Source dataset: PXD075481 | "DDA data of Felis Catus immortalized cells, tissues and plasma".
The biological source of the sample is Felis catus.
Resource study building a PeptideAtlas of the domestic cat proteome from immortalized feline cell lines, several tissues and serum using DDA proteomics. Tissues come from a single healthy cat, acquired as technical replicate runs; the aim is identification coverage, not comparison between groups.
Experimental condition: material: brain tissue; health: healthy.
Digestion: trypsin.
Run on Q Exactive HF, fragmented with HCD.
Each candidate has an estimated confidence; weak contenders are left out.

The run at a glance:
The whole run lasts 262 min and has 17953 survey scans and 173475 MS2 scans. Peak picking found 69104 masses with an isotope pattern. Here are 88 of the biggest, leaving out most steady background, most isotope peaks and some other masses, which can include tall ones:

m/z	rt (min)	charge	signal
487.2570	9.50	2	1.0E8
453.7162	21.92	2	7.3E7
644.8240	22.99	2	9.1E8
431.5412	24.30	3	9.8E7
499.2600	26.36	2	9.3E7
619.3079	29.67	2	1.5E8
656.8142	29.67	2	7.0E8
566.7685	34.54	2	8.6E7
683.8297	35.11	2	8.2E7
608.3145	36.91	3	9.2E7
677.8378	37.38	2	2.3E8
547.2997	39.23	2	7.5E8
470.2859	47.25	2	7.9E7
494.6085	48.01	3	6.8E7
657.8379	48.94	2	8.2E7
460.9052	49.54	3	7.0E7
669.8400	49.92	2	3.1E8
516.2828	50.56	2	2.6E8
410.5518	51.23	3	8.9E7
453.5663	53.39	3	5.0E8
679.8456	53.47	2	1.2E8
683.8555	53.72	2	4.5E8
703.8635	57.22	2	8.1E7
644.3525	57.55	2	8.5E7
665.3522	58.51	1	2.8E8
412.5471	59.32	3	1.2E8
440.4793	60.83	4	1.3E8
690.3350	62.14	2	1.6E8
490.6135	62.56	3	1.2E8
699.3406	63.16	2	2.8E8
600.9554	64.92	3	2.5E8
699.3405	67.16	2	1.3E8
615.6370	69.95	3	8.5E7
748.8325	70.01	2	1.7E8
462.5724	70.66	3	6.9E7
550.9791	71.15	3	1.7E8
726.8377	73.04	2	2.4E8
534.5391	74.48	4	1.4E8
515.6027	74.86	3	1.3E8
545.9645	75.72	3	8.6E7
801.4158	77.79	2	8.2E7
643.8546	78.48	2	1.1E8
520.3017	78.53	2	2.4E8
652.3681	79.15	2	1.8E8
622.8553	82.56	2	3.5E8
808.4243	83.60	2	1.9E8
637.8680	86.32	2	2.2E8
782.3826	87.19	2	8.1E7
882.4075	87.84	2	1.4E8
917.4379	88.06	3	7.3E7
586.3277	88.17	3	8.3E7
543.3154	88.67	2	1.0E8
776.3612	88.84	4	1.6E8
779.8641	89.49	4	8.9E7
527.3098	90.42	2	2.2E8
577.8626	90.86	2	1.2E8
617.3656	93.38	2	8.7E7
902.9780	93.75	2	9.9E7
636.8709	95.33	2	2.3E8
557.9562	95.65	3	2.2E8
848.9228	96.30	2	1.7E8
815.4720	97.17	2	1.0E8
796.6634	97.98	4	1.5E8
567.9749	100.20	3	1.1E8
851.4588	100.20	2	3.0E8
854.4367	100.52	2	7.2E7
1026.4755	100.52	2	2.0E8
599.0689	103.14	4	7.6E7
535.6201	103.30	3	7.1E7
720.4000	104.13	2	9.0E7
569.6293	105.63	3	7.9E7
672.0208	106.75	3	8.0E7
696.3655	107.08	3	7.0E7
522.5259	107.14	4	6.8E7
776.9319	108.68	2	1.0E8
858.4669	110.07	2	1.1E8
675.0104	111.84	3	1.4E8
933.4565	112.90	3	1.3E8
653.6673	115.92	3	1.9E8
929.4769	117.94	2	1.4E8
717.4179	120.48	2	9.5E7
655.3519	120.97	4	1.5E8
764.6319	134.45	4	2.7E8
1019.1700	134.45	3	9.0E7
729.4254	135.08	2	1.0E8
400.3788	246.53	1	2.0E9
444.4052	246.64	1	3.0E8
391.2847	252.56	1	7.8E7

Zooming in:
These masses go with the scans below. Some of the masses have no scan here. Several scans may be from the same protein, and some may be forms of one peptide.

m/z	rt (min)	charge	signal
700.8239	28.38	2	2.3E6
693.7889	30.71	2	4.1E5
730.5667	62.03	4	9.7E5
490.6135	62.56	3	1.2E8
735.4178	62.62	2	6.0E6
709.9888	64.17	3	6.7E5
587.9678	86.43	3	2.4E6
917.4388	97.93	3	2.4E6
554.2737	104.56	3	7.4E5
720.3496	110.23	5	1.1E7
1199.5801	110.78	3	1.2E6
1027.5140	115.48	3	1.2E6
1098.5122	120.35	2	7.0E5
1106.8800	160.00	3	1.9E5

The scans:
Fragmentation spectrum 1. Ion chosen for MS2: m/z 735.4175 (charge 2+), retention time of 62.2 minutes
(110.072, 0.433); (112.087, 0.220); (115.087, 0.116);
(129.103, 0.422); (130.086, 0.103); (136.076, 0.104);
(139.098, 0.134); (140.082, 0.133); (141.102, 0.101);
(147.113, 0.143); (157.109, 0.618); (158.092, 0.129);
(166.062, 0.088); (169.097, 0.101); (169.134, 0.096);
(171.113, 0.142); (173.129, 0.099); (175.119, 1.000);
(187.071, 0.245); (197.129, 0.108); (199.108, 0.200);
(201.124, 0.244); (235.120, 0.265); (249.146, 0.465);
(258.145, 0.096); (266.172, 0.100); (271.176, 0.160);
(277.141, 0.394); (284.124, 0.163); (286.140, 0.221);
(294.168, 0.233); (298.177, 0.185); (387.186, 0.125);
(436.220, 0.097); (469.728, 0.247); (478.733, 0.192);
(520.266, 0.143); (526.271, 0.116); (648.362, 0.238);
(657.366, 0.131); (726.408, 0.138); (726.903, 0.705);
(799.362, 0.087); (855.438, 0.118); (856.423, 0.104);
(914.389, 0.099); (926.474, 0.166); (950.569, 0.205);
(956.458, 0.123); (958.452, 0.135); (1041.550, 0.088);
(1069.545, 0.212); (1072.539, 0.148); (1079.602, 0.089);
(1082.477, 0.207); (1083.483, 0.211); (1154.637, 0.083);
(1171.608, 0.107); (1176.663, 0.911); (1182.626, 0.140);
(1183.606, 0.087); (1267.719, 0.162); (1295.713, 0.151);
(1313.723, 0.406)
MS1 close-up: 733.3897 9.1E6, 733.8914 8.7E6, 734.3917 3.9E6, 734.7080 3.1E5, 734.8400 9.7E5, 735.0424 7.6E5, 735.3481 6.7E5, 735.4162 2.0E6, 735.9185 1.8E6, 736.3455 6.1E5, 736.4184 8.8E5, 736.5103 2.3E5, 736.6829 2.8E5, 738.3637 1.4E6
Matched peaks: 175.119 is y1 +R, 950.569 is y8, 1079.602 is y9 +E, 1176.663 is y10 +P, 1313.723 is y11 +H, 657.366 is y11++, 294.168 is b2 +RH, 520.266 is b4 +PE, 956.458 is b8, 478.733 is b8++, 1069.545 is b9 +L, 1182.626 is b10 +L, 1295.713 is b11 +L, 648.362 is b11++, 157.109 is y1-H2O, 158.092 is y1-NH3, 271.176 is y2-NH3, 277.141 is b2-NH3, 469.728 is b8-H2O++, 526.271 is b9-H2O++, 266.172 is a2, 1041.550 is a9, 1154.637 is a10, 1267.719 is a11, 726.408 is parent-H2O++, 726.903 is parent-NH3++, 173.129 is int(SL-CO), 201.124 is int(SL), 235.120 is int(HP), 110.072 is immonium H, 112.087 is immonium R-NH3, 136.076 is immonium Y
Sequence: RHPEYSVSLLLR (prob. 99%)
From: Albumin (ALB, P49064)

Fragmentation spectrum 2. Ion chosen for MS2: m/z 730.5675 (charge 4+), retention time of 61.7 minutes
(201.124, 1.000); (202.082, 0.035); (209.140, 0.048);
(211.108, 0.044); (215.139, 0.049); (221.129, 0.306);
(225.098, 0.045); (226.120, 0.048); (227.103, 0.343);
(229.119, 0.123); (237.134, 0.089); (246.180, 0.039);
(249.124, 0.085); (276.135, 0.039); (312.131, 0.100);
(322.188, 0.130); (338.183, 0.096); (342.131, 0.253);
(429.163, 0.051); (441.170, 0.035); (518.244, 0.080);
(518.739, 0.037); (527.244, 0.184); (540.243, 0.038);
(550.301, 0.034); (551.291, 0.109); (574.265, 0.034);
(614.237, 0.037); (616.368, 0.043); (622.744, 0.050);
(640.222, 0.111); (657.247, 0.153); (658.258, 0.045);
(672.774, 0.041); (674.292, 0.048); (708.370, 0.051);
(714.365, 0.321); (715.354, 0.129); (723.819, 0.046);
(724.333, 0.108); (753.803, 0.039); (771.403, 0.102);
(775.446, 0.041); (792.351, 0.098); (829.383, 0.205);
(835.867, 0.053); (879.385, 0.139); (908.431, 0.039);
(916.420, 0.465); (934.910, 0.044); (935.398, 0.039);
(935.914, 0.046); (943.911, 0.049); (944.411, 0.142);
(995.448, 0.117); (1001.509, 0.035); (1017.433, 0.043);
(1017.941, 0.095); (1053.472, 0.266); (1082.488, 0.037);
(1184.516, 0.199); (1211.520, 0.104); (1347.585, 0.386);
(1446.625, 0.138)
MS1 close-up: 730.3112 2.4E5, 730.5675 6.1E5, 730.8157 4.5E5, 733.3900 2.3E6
Matched peaks: 338.183 is y2 +YR, 551.291 is y4 +NV, 714.365 is y5 +Y, 829.383 is y6 +D, 916.420 is y7 +S, 1053.472 is y8 +H, 527.244 is y8++, 1184.516 is y9 +M, 1347.585 is y10 +Y, 674.292 is y10++, 1446.625 is y11 +V, 723.819 is y11++, 792.351 is y12++ +H, 835.867 is y13++ +S, 879.385 is y14++ +S, 943.911 is y15++ +E, 1017.433 is y16++ +F, 229.119 is b2 +EV, 518.244 is y8-H2O++, 934.910 is y15-H2O++, 935.398 is y15-NH3++, 211.108 is b2-H2O, 201.124 is a2, 202.082 is int(SN), 209.140 is int(HV-CO), 225.098 is int(SH), 227.103 is int(PE), 237.134 is int(HV), 312.131 is int(SSH), 342.131 is int(PED), 429.163 is int(PEDS), 441.170 is int(ESSH), 540.243 is int(YNVY), 657.247 is int(PEDSNN), 944.411 is y15++ 13C, 1017.941 is y16++ 13C
Sequence: EVPEDSNNFESSHVYMHSDYNVYR picked at isotope +1 (prob. 80%); else EVPEDSN[Deamidated]NFESSHVYMHSDYNVYR (prob. 10%); else EVPEDSNN[Deamidated]FESSHVYMHSDYNVYR (prob. 10%)
From: Protein phosphatase 1 regulatory subunit 9A (PPP1R9A, A0ABI7WBC6)

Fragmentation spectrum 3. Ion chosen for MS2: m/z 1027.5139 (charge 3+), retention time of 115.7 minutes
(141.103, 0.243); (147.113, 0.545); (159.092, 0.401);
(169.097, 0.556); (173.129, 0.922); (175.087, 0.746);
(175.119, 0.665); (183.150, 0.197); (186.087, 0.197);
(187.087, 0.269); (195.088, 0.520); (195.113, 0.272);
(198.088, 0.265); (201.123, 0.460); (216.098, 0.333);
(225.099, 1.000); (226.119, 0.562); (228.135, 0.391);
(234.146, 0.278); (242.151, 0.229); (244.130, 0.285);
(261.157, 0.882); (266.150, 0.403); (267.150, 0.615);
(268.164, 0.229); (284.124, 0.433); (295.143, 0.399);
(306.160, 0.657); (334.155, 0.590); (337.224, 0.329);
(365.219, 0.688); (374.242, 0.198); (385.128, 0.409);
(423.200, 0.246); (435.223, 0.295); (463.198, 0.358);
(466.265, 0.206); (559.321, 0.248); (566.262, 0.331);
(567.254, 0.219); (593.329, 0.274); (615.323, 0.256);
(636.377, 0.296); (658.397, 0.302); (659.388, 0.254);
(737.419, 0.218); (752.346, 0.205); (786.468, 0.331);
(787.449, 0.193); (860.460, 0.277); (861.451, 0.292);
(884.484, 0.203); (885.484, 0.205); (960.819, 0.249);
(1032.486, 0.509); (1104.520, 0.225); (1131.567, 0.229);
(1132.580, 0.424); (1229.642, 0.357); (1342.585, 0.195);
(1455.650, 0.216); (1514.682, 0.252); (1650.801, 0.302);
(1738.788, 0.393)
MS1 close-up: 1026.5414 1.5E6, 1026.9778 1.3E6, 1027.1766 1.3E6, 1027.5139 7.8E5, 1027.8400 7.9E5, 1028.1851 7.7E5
Matched peaks: 147.113 is y1 +K, 752.346 is y6, 1132.580 is y10, 1229.642 is y11 +P, 615.323 is y11++, 225.099 is b2 +SH, 385.128 is b3 +C[Carbamidomethyl], 1342.585 is b11, 1455.650 is b12 +L, 1738.788 is b15 +PAD, 244.130 is y2-H2O, 187.087 is y3-H2O++, 861.451 is y16-NH3++, 284.124 is b5-H2O++, 593.329 is int(PPLAVD)
Sequence: SHC[Carbamidomethyl]ISEVERDELPADLPPLAVDFVEDK (prob. 90%)
From: Albumin (ALB, P49064)

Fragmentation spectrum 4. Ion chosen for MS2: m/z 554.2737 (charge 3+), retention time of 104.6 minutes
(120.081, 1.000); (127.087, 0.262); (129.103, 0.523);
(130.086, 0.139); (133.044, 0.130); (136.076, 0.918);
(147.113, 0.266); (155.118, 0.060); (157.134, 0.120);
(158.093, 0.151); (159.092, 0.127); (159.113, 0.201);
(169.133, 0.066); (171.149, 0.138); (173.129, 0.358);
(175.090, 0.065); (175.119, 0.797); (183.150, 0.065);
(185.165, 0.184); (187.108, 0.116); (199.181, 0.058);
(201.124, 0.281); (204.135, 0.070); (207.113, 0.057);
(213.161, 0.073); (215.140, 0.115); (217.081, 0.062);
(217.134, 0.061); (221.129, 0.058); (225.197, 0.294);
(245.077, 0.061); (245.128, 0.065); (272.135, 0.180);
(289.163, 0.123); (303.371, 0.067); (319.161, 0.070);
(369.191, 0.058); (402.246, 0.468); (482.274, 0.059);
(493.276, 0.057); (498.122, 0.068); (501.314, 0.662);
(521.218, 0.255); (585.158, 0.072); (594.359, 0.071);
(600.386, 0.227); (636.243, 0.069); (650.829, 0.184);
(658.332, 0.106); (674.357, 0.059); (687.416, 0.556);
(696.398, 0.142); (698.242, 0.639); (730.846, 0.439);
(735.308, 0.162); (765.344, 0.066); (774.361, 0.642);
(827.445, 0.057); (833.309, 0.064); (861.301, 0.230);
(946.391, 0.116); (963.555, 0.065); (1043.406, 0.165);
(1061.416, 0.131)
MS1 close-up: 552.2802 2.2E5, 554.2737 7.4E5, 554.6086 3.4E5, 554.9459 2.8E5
Matched peaks: 175.119 is y1 +R, 289.163 is y2 +N, 402.246 is y3 +L, 501.314 is y4 +V, 600.386 is y5 +V, 687.416 is y6 +S, 963.555 is y8 +YL, 650.829 is y11++ +AED[Cation:Na], 730.846 is y12++ +C[Carbamidomethyl], 774.361 is y13++ +S, 201.124 is b2 +LS, 698.242 is b6, 861.301 is b7 +Y, 1061.416 is b9 +LS, 158.093 is y1-NH3, 272.135 is y2-NH3, 1043.406 is b9-H2O, 173.129 is a2, 833.309 is a7, 159.113 is int(SV-CO), 185.165 is int(VL-CO), 187.108 is int(SV), 213.161 is int(VL), 133.044 is immonium C(cam), 136.076 is immonium Y
Sequence: LSC[Carbamidomethyl]AEDYLSVVLNR with a sodium ion in place of a proton (+21.982 Da) (unlocalised) (prob. 90%)
From: Albumin (ALB, P49064)

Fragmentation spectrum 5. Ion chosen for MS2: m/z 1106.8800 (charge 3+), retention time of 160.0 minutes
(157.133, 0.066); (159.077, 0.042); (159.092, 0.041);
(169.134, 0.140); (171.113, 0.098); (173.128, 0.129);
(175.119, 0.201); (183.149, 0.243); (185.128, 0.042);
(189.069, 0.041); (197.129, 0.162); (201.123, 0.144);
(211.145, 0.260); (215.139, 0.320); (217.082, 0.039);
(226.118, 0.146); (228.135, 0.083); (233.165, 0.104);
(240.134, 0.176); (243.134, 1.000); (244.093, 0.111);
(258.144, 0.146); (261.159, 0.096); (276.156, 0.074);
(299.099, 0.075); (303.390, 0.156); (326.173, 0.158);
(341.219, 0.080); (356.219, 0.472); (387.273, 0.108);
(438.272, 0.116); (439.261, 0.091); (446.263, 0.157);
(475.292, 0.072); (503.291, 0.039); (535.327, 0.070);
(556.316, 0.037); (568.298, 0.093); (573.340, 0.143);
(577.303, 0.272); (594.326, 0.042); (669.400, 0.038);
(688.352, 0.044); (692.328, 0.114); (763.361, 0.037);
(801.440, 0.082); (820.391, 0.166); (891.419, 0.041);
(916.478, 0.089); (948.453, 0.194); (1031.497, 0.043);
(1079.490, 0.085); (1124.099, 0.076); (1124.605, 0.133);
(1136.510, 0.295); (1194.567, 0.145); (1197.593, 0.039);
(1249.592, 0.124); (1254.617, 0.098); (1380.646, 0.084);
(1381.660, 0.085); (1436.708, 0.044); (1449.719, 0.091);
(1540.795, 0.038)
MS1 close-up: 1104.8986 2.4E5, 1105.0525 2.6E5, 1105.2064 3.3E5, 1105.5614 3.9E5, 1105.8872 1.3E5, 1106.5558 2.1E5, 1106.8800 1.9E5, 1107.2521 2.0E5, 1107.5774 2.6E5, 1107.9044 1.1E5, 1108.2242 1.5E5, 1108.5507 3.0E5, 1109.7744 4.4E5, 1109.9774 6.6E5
Matched peaks: 276.156 is y2 +EK, 446.263 is y4 +GL, 577.303 is y5 +M, 692.328 is y6 +D, 763.361 is y7 +A, 820.391 is y8 +G, 891.419 is y9 +A, 948.453 is y10 +G, 1079.490 is y11 +M, 1136.510 is y12 +G, 1249.592 is y13 +I, 1449.719 is y15 +SI, 243.134 is b2 +LE, 356.219 is b3 +L, 503.291 is b4 +F, 258.144 is y2-H2O, 215.139 is a2, 475.292 is a4, 169.134 is int(PV-CO), 171.113 is int(GL), 173.128 is int(IS-CO), 189.069 is int(GM), 197.129 is int(PV), 201.123 is int(IS), 217.082 is int(SE), 228.135 is int(GLG), 233.165 is int(LF-CO), 244.093 is int(GAD), 261.159 is int(LF), 326.173 is int(PVE), 341.219 is int(GLGI), 568.298 is int(PVELE)
Sequence: LELFPVELEKDSEGLGISIIGMGAGADMGLEK (prob. 90%)
From: PDZ domain-containing protein (PPP1R9B, A0ABI7YZX7)

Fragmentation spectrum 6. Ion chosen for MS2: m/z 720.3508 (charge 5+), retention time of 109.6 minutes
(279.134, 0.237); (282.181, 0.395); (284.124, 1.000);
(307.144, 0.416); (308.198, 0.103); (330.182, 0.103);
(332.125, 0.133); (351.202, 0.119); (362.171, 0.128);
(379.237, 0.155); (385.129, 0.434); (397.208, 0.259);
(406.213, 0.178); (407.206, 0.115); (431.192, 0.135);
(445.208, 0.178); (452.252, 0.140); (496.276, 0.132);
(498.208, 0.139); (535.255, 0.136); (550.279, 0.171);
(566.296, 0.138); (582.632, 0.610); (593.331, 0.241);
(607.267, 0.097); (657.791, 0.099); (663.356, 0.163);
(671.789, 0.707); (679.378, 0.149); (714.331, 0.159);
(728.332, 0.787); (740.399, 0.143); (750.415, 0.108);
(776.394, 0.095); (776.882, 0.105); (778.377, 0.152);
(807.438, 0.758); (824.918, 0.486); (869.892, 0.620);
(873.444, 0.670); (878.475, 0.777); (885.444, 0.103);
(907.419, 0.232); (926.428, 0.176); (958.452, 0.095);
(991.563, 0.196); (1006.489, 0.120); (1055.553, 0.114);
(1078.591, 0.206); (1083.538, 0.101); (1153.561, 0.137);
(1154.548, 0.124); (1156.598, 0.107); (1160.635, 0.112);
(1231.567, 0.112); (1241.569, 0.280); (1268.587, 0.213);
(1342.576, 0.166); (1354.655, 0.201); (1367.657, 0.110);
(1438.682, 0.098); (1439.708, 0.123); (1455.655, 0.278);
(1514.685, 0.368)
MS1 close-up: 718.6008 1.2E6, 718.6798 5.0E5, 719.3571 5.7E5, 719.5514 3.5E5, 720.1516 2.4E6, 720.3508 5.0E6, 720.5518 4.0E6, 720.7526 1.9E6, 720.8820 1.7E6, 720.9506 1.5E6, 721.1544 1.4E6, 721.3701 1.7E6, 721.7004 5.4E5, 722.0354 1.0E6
Matched peaks: 307.144 is y2 +C[Carbamidomethyl]K, 406.213 is y3 +V, 535.255 is y4 +E, 663.356 is y5 +K, 778.377 is y6 +D, 907.419 is y7 +E, 1006.489 is y8 +V, 1153.561 is y9 +F, 1268.587 is y10 +D, 1367.657 is y11 +V, 1438.682 is y12 +A, 776.394 is y13++ +L, 824.918 is y14++ +P, 550.279 is y14+++, 873.444 is y15++ +P, 582.632 is y15+++, 385.129 is b3 +SHC[Carbamidomethyl], 607.267 is b10++, 1342.576 is b11 +E, 671.789 is b11++, 1455.655 is b12 +L, 728.332 is b12++, 869.892 is b15++ +PAD, 926.428 is b16++ +L, 445.208 is y7-H2O++, 284.124 is b5-H2O++, 282.181 is int(LPA), 308.198 is int(LPP), 362.171 is int(VDF), 379.237 is int(PPLA), 397.208 is int(LPAD), 496.276 is int(PLAVD), 593.331 is int(PPLAVD)
Sequence: SHC[Carbamidomethyl]ISEVERDELPADLPPLAVDFVEDKEVC[Carbamidomethyl]K picked at isotope +1 (prob. 99%)
From: Albumin (ALB, P49064)

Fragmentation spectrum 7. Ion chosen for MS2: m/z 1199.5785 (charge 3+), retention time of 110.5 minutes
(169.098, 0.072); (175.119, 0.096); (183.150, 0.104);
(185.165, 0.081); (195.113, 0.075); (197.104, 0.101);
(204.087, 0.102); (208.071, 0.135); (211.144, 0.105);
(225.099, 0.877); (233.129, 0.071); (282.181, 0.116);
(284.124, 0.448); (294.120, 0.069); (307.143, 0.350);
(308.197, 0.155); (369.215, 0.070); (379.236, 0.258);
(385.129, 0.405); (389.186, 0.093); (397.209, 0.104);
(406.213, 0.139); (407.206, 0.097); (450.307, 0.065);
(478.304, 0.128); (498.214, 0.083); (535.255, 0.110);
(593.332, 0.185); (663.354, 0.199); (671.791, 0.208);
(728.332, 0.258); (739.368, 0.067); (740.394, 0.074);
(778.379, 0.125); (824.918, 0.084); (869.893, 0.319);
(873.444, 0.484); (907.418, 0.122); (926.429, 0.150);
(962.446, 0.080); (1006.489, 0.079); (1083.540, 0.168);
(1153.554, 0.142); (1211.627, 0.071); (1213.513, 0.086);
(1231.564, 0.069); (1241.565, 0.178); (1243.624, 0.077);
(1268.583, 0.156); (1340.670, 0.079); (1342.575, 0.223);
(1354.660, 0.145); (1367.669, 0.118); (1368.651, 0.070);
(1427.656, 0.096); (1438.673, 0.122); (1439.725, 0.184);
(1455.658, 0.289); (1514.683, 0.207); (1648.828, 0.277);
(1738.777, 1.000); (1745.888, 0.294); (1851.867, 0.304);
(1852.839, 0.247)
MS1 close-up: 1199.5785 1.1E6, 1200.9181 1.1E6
Relative to scan 3, this peptide measures about 516.19 Da heavier. Recurring here: that scan's b2, b3, b11, b12 and b15.
Matched peaks: 307.143 is y2 +C[Carbamidomethyl]K, 406.213 is y3 +V, 535.255 is y4 +E, 663.354 is y5 +K, 778.379 is y6 +D, 907.418 is y7 +E, 1006.489 is y8 +V, 1153.554 is y9 +F, 1268.583 is y10 +D, 1367.669 is y11 +V, 1648.828 is y14 +PLA, 824.918 is y14++, 1745.888 is y15 +P, 873.444 is y15++, 225.099 is b2 +SH, 385.129 is b3 +C[Carbamidomethyl], 498.214 is b4 +I, 1342.575 is b11, 671.791 is b11++, 1455.658 is b12 +L, 728.332 is b12++, 1738.777 is b15 +PAD, 869.893 is b15++, 1851.867 is b16 +L, 926.429 is b16++, 389.186 is y3-NH3, 284.124 is b5-H2O++, 197.104 is a2, 1427.656 is a12, 169.098 is int(PA), 183.150 is int(LP-CO), 195.113 is int(PP), 211.144 is int(LP), 282.181 is int(LPA), 308.197 is int(LPP), 379.236 is int(PPLA), 397.209 is int(LPAD), 478.304 is int(PPLAV), 593.332 is int(PPLAVD)
Sequence: SHC[Carbamidomethyl]ISEVERDELPADLPPLAVDFVEDKEVC[Carbamidomethyl]K (prob. 99%)
From: Albumin (ALB, P49064)

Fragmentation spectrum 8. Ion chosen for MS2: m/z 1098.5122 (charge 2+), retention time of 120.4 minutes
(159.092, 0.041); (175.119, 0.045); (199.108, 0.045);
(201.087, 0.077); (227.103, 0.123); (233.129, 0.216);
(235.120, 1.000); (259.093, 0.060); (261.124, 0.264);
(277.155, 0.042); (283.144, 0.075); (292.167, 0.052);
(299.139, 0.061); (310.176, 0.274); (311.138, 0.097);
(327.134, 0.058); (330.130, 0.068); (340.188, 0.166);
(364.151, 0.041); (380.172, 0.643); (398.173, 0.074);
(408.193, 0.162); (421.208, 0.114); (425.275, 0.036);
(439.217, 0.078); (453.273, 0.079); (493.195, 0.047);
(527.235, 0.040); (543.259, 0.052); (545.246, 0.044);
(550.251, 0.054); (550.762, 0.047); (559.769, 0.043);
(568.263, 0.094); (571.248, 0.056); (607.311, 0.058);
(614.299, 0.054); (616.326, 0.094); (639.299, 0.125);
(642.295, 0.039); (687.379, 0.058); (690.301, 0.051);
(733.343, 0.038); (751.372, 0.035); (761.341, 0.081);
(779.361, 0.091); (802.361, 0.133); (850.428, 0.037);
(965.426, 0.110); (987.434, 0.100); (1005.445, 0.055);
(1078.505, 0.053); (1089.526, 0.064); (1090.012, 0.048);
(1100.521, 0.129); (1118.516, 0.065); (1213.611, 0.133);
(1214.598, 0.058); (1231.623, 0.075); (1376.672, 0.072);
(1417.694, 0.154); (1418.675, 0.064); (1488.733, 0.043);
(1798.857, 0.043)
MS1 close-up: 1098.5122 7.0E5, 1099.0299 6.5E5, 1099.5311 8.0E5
Matched peaks: 310.176 is y2 +YK, 439.217 is y3 +E, 568.263 is y4 +E, 639.299 is y5 +A, 802.361 is y6 +Y, 965.426 is y7 +Y, 1078.505 is y8 +L, 1417.694 is y11 +PEL, 1488.733 is y12 +A, 1798.857 is y14 +FY, 235.120 is b2 +HP, 545.246 is b4 +YF, 779.361 is b6 +YA, 1005.445 is b8 +PE, 1118.516 is b9 +L, 559.769 is b9++, 1231.623 is b10 +L, 292.167 is y2-H2O, 421.208 is y3-H2O, 550.251 is y4-H2O, 380.172 is b3-H2O, 527.235 is b4-H2O, 690.301 is b5-H2O, 761.341 is b6-H2O, 987.434 is b8-H2O, 1100.521 is b9-H2O, 550.762 is b9-H2O++, 1213.611 is b10-H2O, 607.311 is b10-H2O++, 1376.672 is b11-H2O, 1089.526 is parent-H2O++, 1090.012 is parent-NH3++, 199.108 is int(PE-CO), 201.087 is int(AE), 227.103 is int(PE), 233.129 is int(PY-CO), 259.093 is int(EE), 261.124 is int(PY), 277.155 is int(LY), 283.144 is int(YF-CO), 299.139 is int(YY-CO), 311.138 is int(YF), 327.134 is int(YY), 330.130 is int(AEE), 340.188 is int(PEL), 364.151 is int(YAE), 398.173 is int(YYA), 408.193 is int(PYF), 453.273 is int(PELL), 493.195 is int(YAEE), 642.295 is int(PYFYA)
Sequence: HPYFYAPELLYYAEEYK (prob. 99%)
From: Albumin (ALB, P49064)

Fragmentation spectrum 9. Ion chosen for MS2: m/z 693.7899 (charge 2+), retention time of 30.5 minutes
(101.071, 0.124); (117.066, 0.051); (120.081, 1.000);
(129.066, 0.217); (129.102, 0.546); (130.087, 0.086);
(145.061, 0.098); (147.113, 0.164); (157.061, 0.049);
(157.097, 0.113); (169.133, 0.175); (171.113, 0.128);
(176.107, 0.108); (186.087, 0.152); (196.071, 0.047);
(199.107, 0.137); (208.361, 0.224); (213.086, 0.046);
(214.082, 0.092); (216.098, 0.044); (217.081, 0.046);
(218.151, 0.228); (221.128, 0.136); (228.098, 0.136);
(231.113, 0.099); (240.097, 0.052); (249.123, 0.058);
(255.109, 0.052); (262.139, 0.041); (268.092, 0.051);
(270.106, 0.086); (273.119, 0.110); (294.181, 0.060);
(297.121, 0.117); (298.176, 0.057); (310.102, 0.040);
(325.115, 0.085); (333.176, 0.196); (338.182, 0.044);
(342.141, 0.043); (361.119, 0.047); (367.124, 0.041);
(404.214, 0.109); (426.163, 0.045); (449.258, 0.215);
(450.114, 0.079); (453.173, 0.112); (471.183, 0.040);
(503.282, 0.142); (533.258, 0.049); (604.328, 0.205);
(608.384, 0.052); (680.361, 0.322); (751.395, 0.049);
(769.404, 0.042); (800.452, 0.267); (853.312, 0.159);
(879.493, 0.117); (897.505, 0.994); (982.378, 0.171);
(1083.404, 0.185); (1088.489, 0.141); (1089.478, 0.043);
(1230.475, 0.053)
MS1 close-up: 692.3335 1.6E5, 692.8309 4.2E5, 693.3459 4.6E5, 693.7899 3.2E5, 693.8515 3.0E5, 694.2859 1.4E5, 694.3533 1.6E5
Matched peaks: 147.113 is y1 +K, 262.139 is y2 +D, 333.176 is y3 +A, 404.214 is y4 +A, 533.258 is y5 +E, 853.312 is y7 +C[Carbamidomethyl]C[Carbamidomethyl], 1083.404 is y9 +TE, 1230.475 is y10 +F, 157.097 is b2 +GV, 130.087 is y1-NH3, 129.102 is a2, 361.119 is int(C[Carbamidomethyl]EA), 120.081 is immonium F
Sequence: GVFTEC[Carbamidomethyl]C[Carbamidomethyl]EAADK (prob. 99%)
From: Albumin (ALB, P49064)

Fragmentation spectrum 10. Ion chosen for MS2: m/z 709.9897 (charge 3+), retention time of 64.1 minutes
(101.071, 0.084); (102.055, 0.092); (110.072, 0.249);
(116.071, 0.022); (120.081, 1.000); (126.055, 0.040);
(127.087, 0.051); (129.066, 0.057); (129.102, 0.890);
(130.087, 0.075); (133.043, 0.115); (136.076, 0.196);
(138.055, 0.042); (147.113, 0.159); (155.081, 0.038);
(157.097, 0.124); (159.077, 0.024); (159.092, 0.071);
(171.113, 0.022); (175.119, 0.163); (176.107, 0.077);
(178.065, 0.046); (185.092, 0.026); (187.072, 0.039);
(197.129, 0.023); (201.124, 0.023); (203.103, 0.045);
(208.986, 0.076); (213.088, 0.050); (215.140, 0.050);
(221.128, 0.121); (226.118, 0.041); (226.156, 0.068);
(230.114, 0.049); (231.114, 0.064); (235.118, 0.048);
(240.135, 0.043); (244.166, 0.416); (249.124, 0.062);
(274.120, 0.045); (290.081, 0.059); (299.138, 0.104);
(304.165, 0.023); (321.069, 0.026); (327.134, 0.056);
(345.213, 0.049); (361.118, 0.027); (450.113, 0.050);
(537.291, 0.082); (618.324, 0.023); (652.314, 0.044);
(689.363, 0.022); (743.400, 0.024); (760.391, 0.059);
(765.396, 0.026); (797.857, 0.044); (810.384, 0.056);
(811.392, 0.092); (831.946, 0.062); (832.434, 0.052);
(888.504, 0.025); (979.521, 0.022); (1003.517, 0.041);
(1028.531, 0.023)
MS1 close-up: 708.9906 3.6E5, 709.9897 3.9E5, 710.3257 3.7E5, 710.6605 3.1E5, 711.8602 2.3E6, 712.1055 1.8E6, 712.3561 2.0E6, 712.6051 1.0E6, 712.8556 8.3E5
Compared with scan 9, this peptide measures about 741.38 Da heavier. Recurring here: that scan's b2 and y1. Moved by the same mass: scan 9's y2 to 1003.517 (y9 here).
Matched peaks: 147.113 is y1 +K, 244.166 is y2 +P, 345.213 is y3 +T, 618.324 is y5 +C[Carbamidomethyl]L, 689.363 is y6 +A, 760.391 is y7 +A, 888.504 is y8 +K, 1003.517 is y9 +D, 797.857 is y14++, 157.097 is b2 +GV, 304.165 is b3 +F, 130.087 is y1-NH3, 226.156 is y2-H2O, 129.102 is a2, 159.077 is int(AD-CO), 187.072 is int(AD), 197.129 is int(LT-H2O), 215.140 is int(LT), 221.128 is int(FT-CO), 231.114 is int(FT-H2O), 249.124 is int(FT), 274.120 is int(C[Carbamidomethyl]L), 290.081 is int(EC[Carbamidomethyl]), 321.069 is int(C[Carbamidomethyl]C[Carbamidomethyl]), 361.118 is int(C[Carbamidomethyl]EA), 450.113 is int(EC[Carbamidomethyl]C[Carbamidomethyl]), 102.055 is immonium E, 120.081 is immonium F, 133.043 is immonium C(cam)
Sequence: GVFTEC[Carbamidomethyl]C[Carbamidomethyl]EAADKAAC[Carbamidomethyl]LTPK (prob. 99%)
From: Albumin (ALB, P49064)

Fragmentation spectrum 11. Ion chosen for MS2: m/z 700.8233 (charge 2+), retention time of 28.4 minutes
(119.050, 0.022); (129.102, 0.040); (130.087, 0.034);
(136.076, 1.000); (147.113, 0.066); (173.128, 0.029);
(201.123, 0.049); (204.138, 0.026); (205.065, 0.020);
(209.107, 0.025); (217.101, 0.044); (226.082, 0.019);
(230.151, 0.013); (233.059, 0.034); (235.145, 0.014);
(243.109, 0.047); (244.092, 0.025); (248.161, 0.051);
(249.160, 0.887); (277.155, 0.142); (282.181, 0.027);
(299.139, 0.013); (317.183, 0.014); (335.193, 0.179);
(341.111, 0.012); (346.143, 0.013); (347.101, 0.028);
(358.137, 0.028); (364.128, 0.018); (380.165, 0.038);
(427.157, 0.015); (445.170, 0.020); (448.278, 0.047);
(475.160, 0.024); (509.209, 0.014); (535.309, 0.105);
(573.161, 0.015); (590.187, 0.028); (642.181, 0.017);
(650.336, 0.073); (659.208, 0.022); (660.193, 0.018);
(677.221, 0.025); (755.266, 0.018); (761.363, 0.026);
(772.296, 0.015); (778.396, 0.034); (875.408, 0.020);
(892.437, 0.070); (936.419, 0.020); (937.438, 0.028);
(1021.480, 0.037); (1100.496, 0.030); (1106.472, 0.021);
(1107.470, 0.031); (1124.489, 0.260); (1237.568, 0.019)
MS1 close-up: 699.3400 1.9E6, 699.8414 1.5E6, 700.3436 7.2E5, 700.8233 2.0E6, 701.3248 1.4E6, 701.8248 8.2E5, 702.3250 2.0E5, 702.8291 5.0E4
Matched peaks: 147.113 is y1 +K, 248.161 is y2 +T, 335.193 is y3 +S, 448.278 is y4 +I, 535.309 is y5 +S, 650.336 is y6 +D, 778.396 is y7 +Q, 892.437 is y8 +N, 1021.480 is y9 +E, 1124.489 is y10 +C, 1237.568 is y11 +I, 277.155 is b2 +YI, 380.165 is b3 +C, 509.209 is b4 +E, 129.102 is y1-H2O, 130.087 is y1-NH3, 230.151 is y2-H2O, 317.183 is y3-H2O, 761.363 is y7-NH3, 875.408 is y8-NH3, 1106.472 is y10-H2O, 1107.470 is y10-NH3, 249.160 is a2, 173.128 is int(SI-CO), 201.123 is int(SI), 205.065 is int(CE-CO), 217.101 is int(IC), 226.082 is int(EN-H2O), 233.059 is int(CE), 243.109 is int(NQ), 244.092 is int(EN), 346.143 is int(ICE), 347.101 is int(CEN), 358.137 is int(NQD), 445.170 is int(NQDS), 475.160 is int(CENQ), 136.076 is immonium Y
Sequence: YICENQDSISTK (prob. 99%)
From: Albumin (ALB, P49064)

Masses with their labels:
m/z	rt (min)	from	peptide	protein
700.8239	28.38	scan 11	YICENQDSISTK	ALB
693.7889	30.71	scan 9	GVFTEC[Carbamidomethyl]C[Carbamidomethyl]EAADK	ALB
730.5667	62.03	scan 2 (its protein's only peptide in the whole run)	EVPEDSNNFESSHVYMHSDYNVYR picked at isotope +1 (uncertain)	PPP1R9A (rests on one peptide)
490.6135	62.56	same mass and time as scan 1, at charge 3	RHPEYSVSLLLR	ALB
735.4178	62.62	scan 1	RHPEYSVSLLLR	ALB
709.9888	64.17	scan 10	GVFTEC[Carbamidomethyl]C[Carbamidomethyl]EAADKAAC[Carbamidomethyl]LTPK	ALB
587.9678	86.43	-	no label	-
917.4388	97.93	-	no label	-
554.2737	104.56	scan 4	LSC[Carbamidomethyl]AEDYLSVVLNR with a sodium ion in place of a proton (+21.982 Da) (unlocalised)	ALB
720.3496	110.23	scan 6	SHC[Carbamidomethyl]ISEVERDELPADLPPLAVDFVEDKEVC[Carbamidomethyl]K picked at isotope +1	ALB
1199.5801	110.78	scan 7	SHC[Carbamidomethyl]ISEVERDELPADLPPLAVDFVEDKEVC[Carbamidomethyl]K	ALB
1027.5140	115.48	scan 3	SHC[Carbamidomethyl]ISEVERDELPADLPPLAVDFVEDK	ALB
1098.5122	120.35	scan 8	HPYFYAPELLYYAEEYK	ALB
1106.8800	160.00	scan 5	LELFPVELEKDSEGLGISIIGMGAGADMGLEK	PPP1R9B

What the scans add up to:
- Scans 1, 3, 4, 6, 7, 8, 9, 10 and 11: 8 peptides of Albumin (ALB, P49064). These scans cover residues 170-205, 287-298, 311-341, 361-372 and 470-483 of its 608 residues.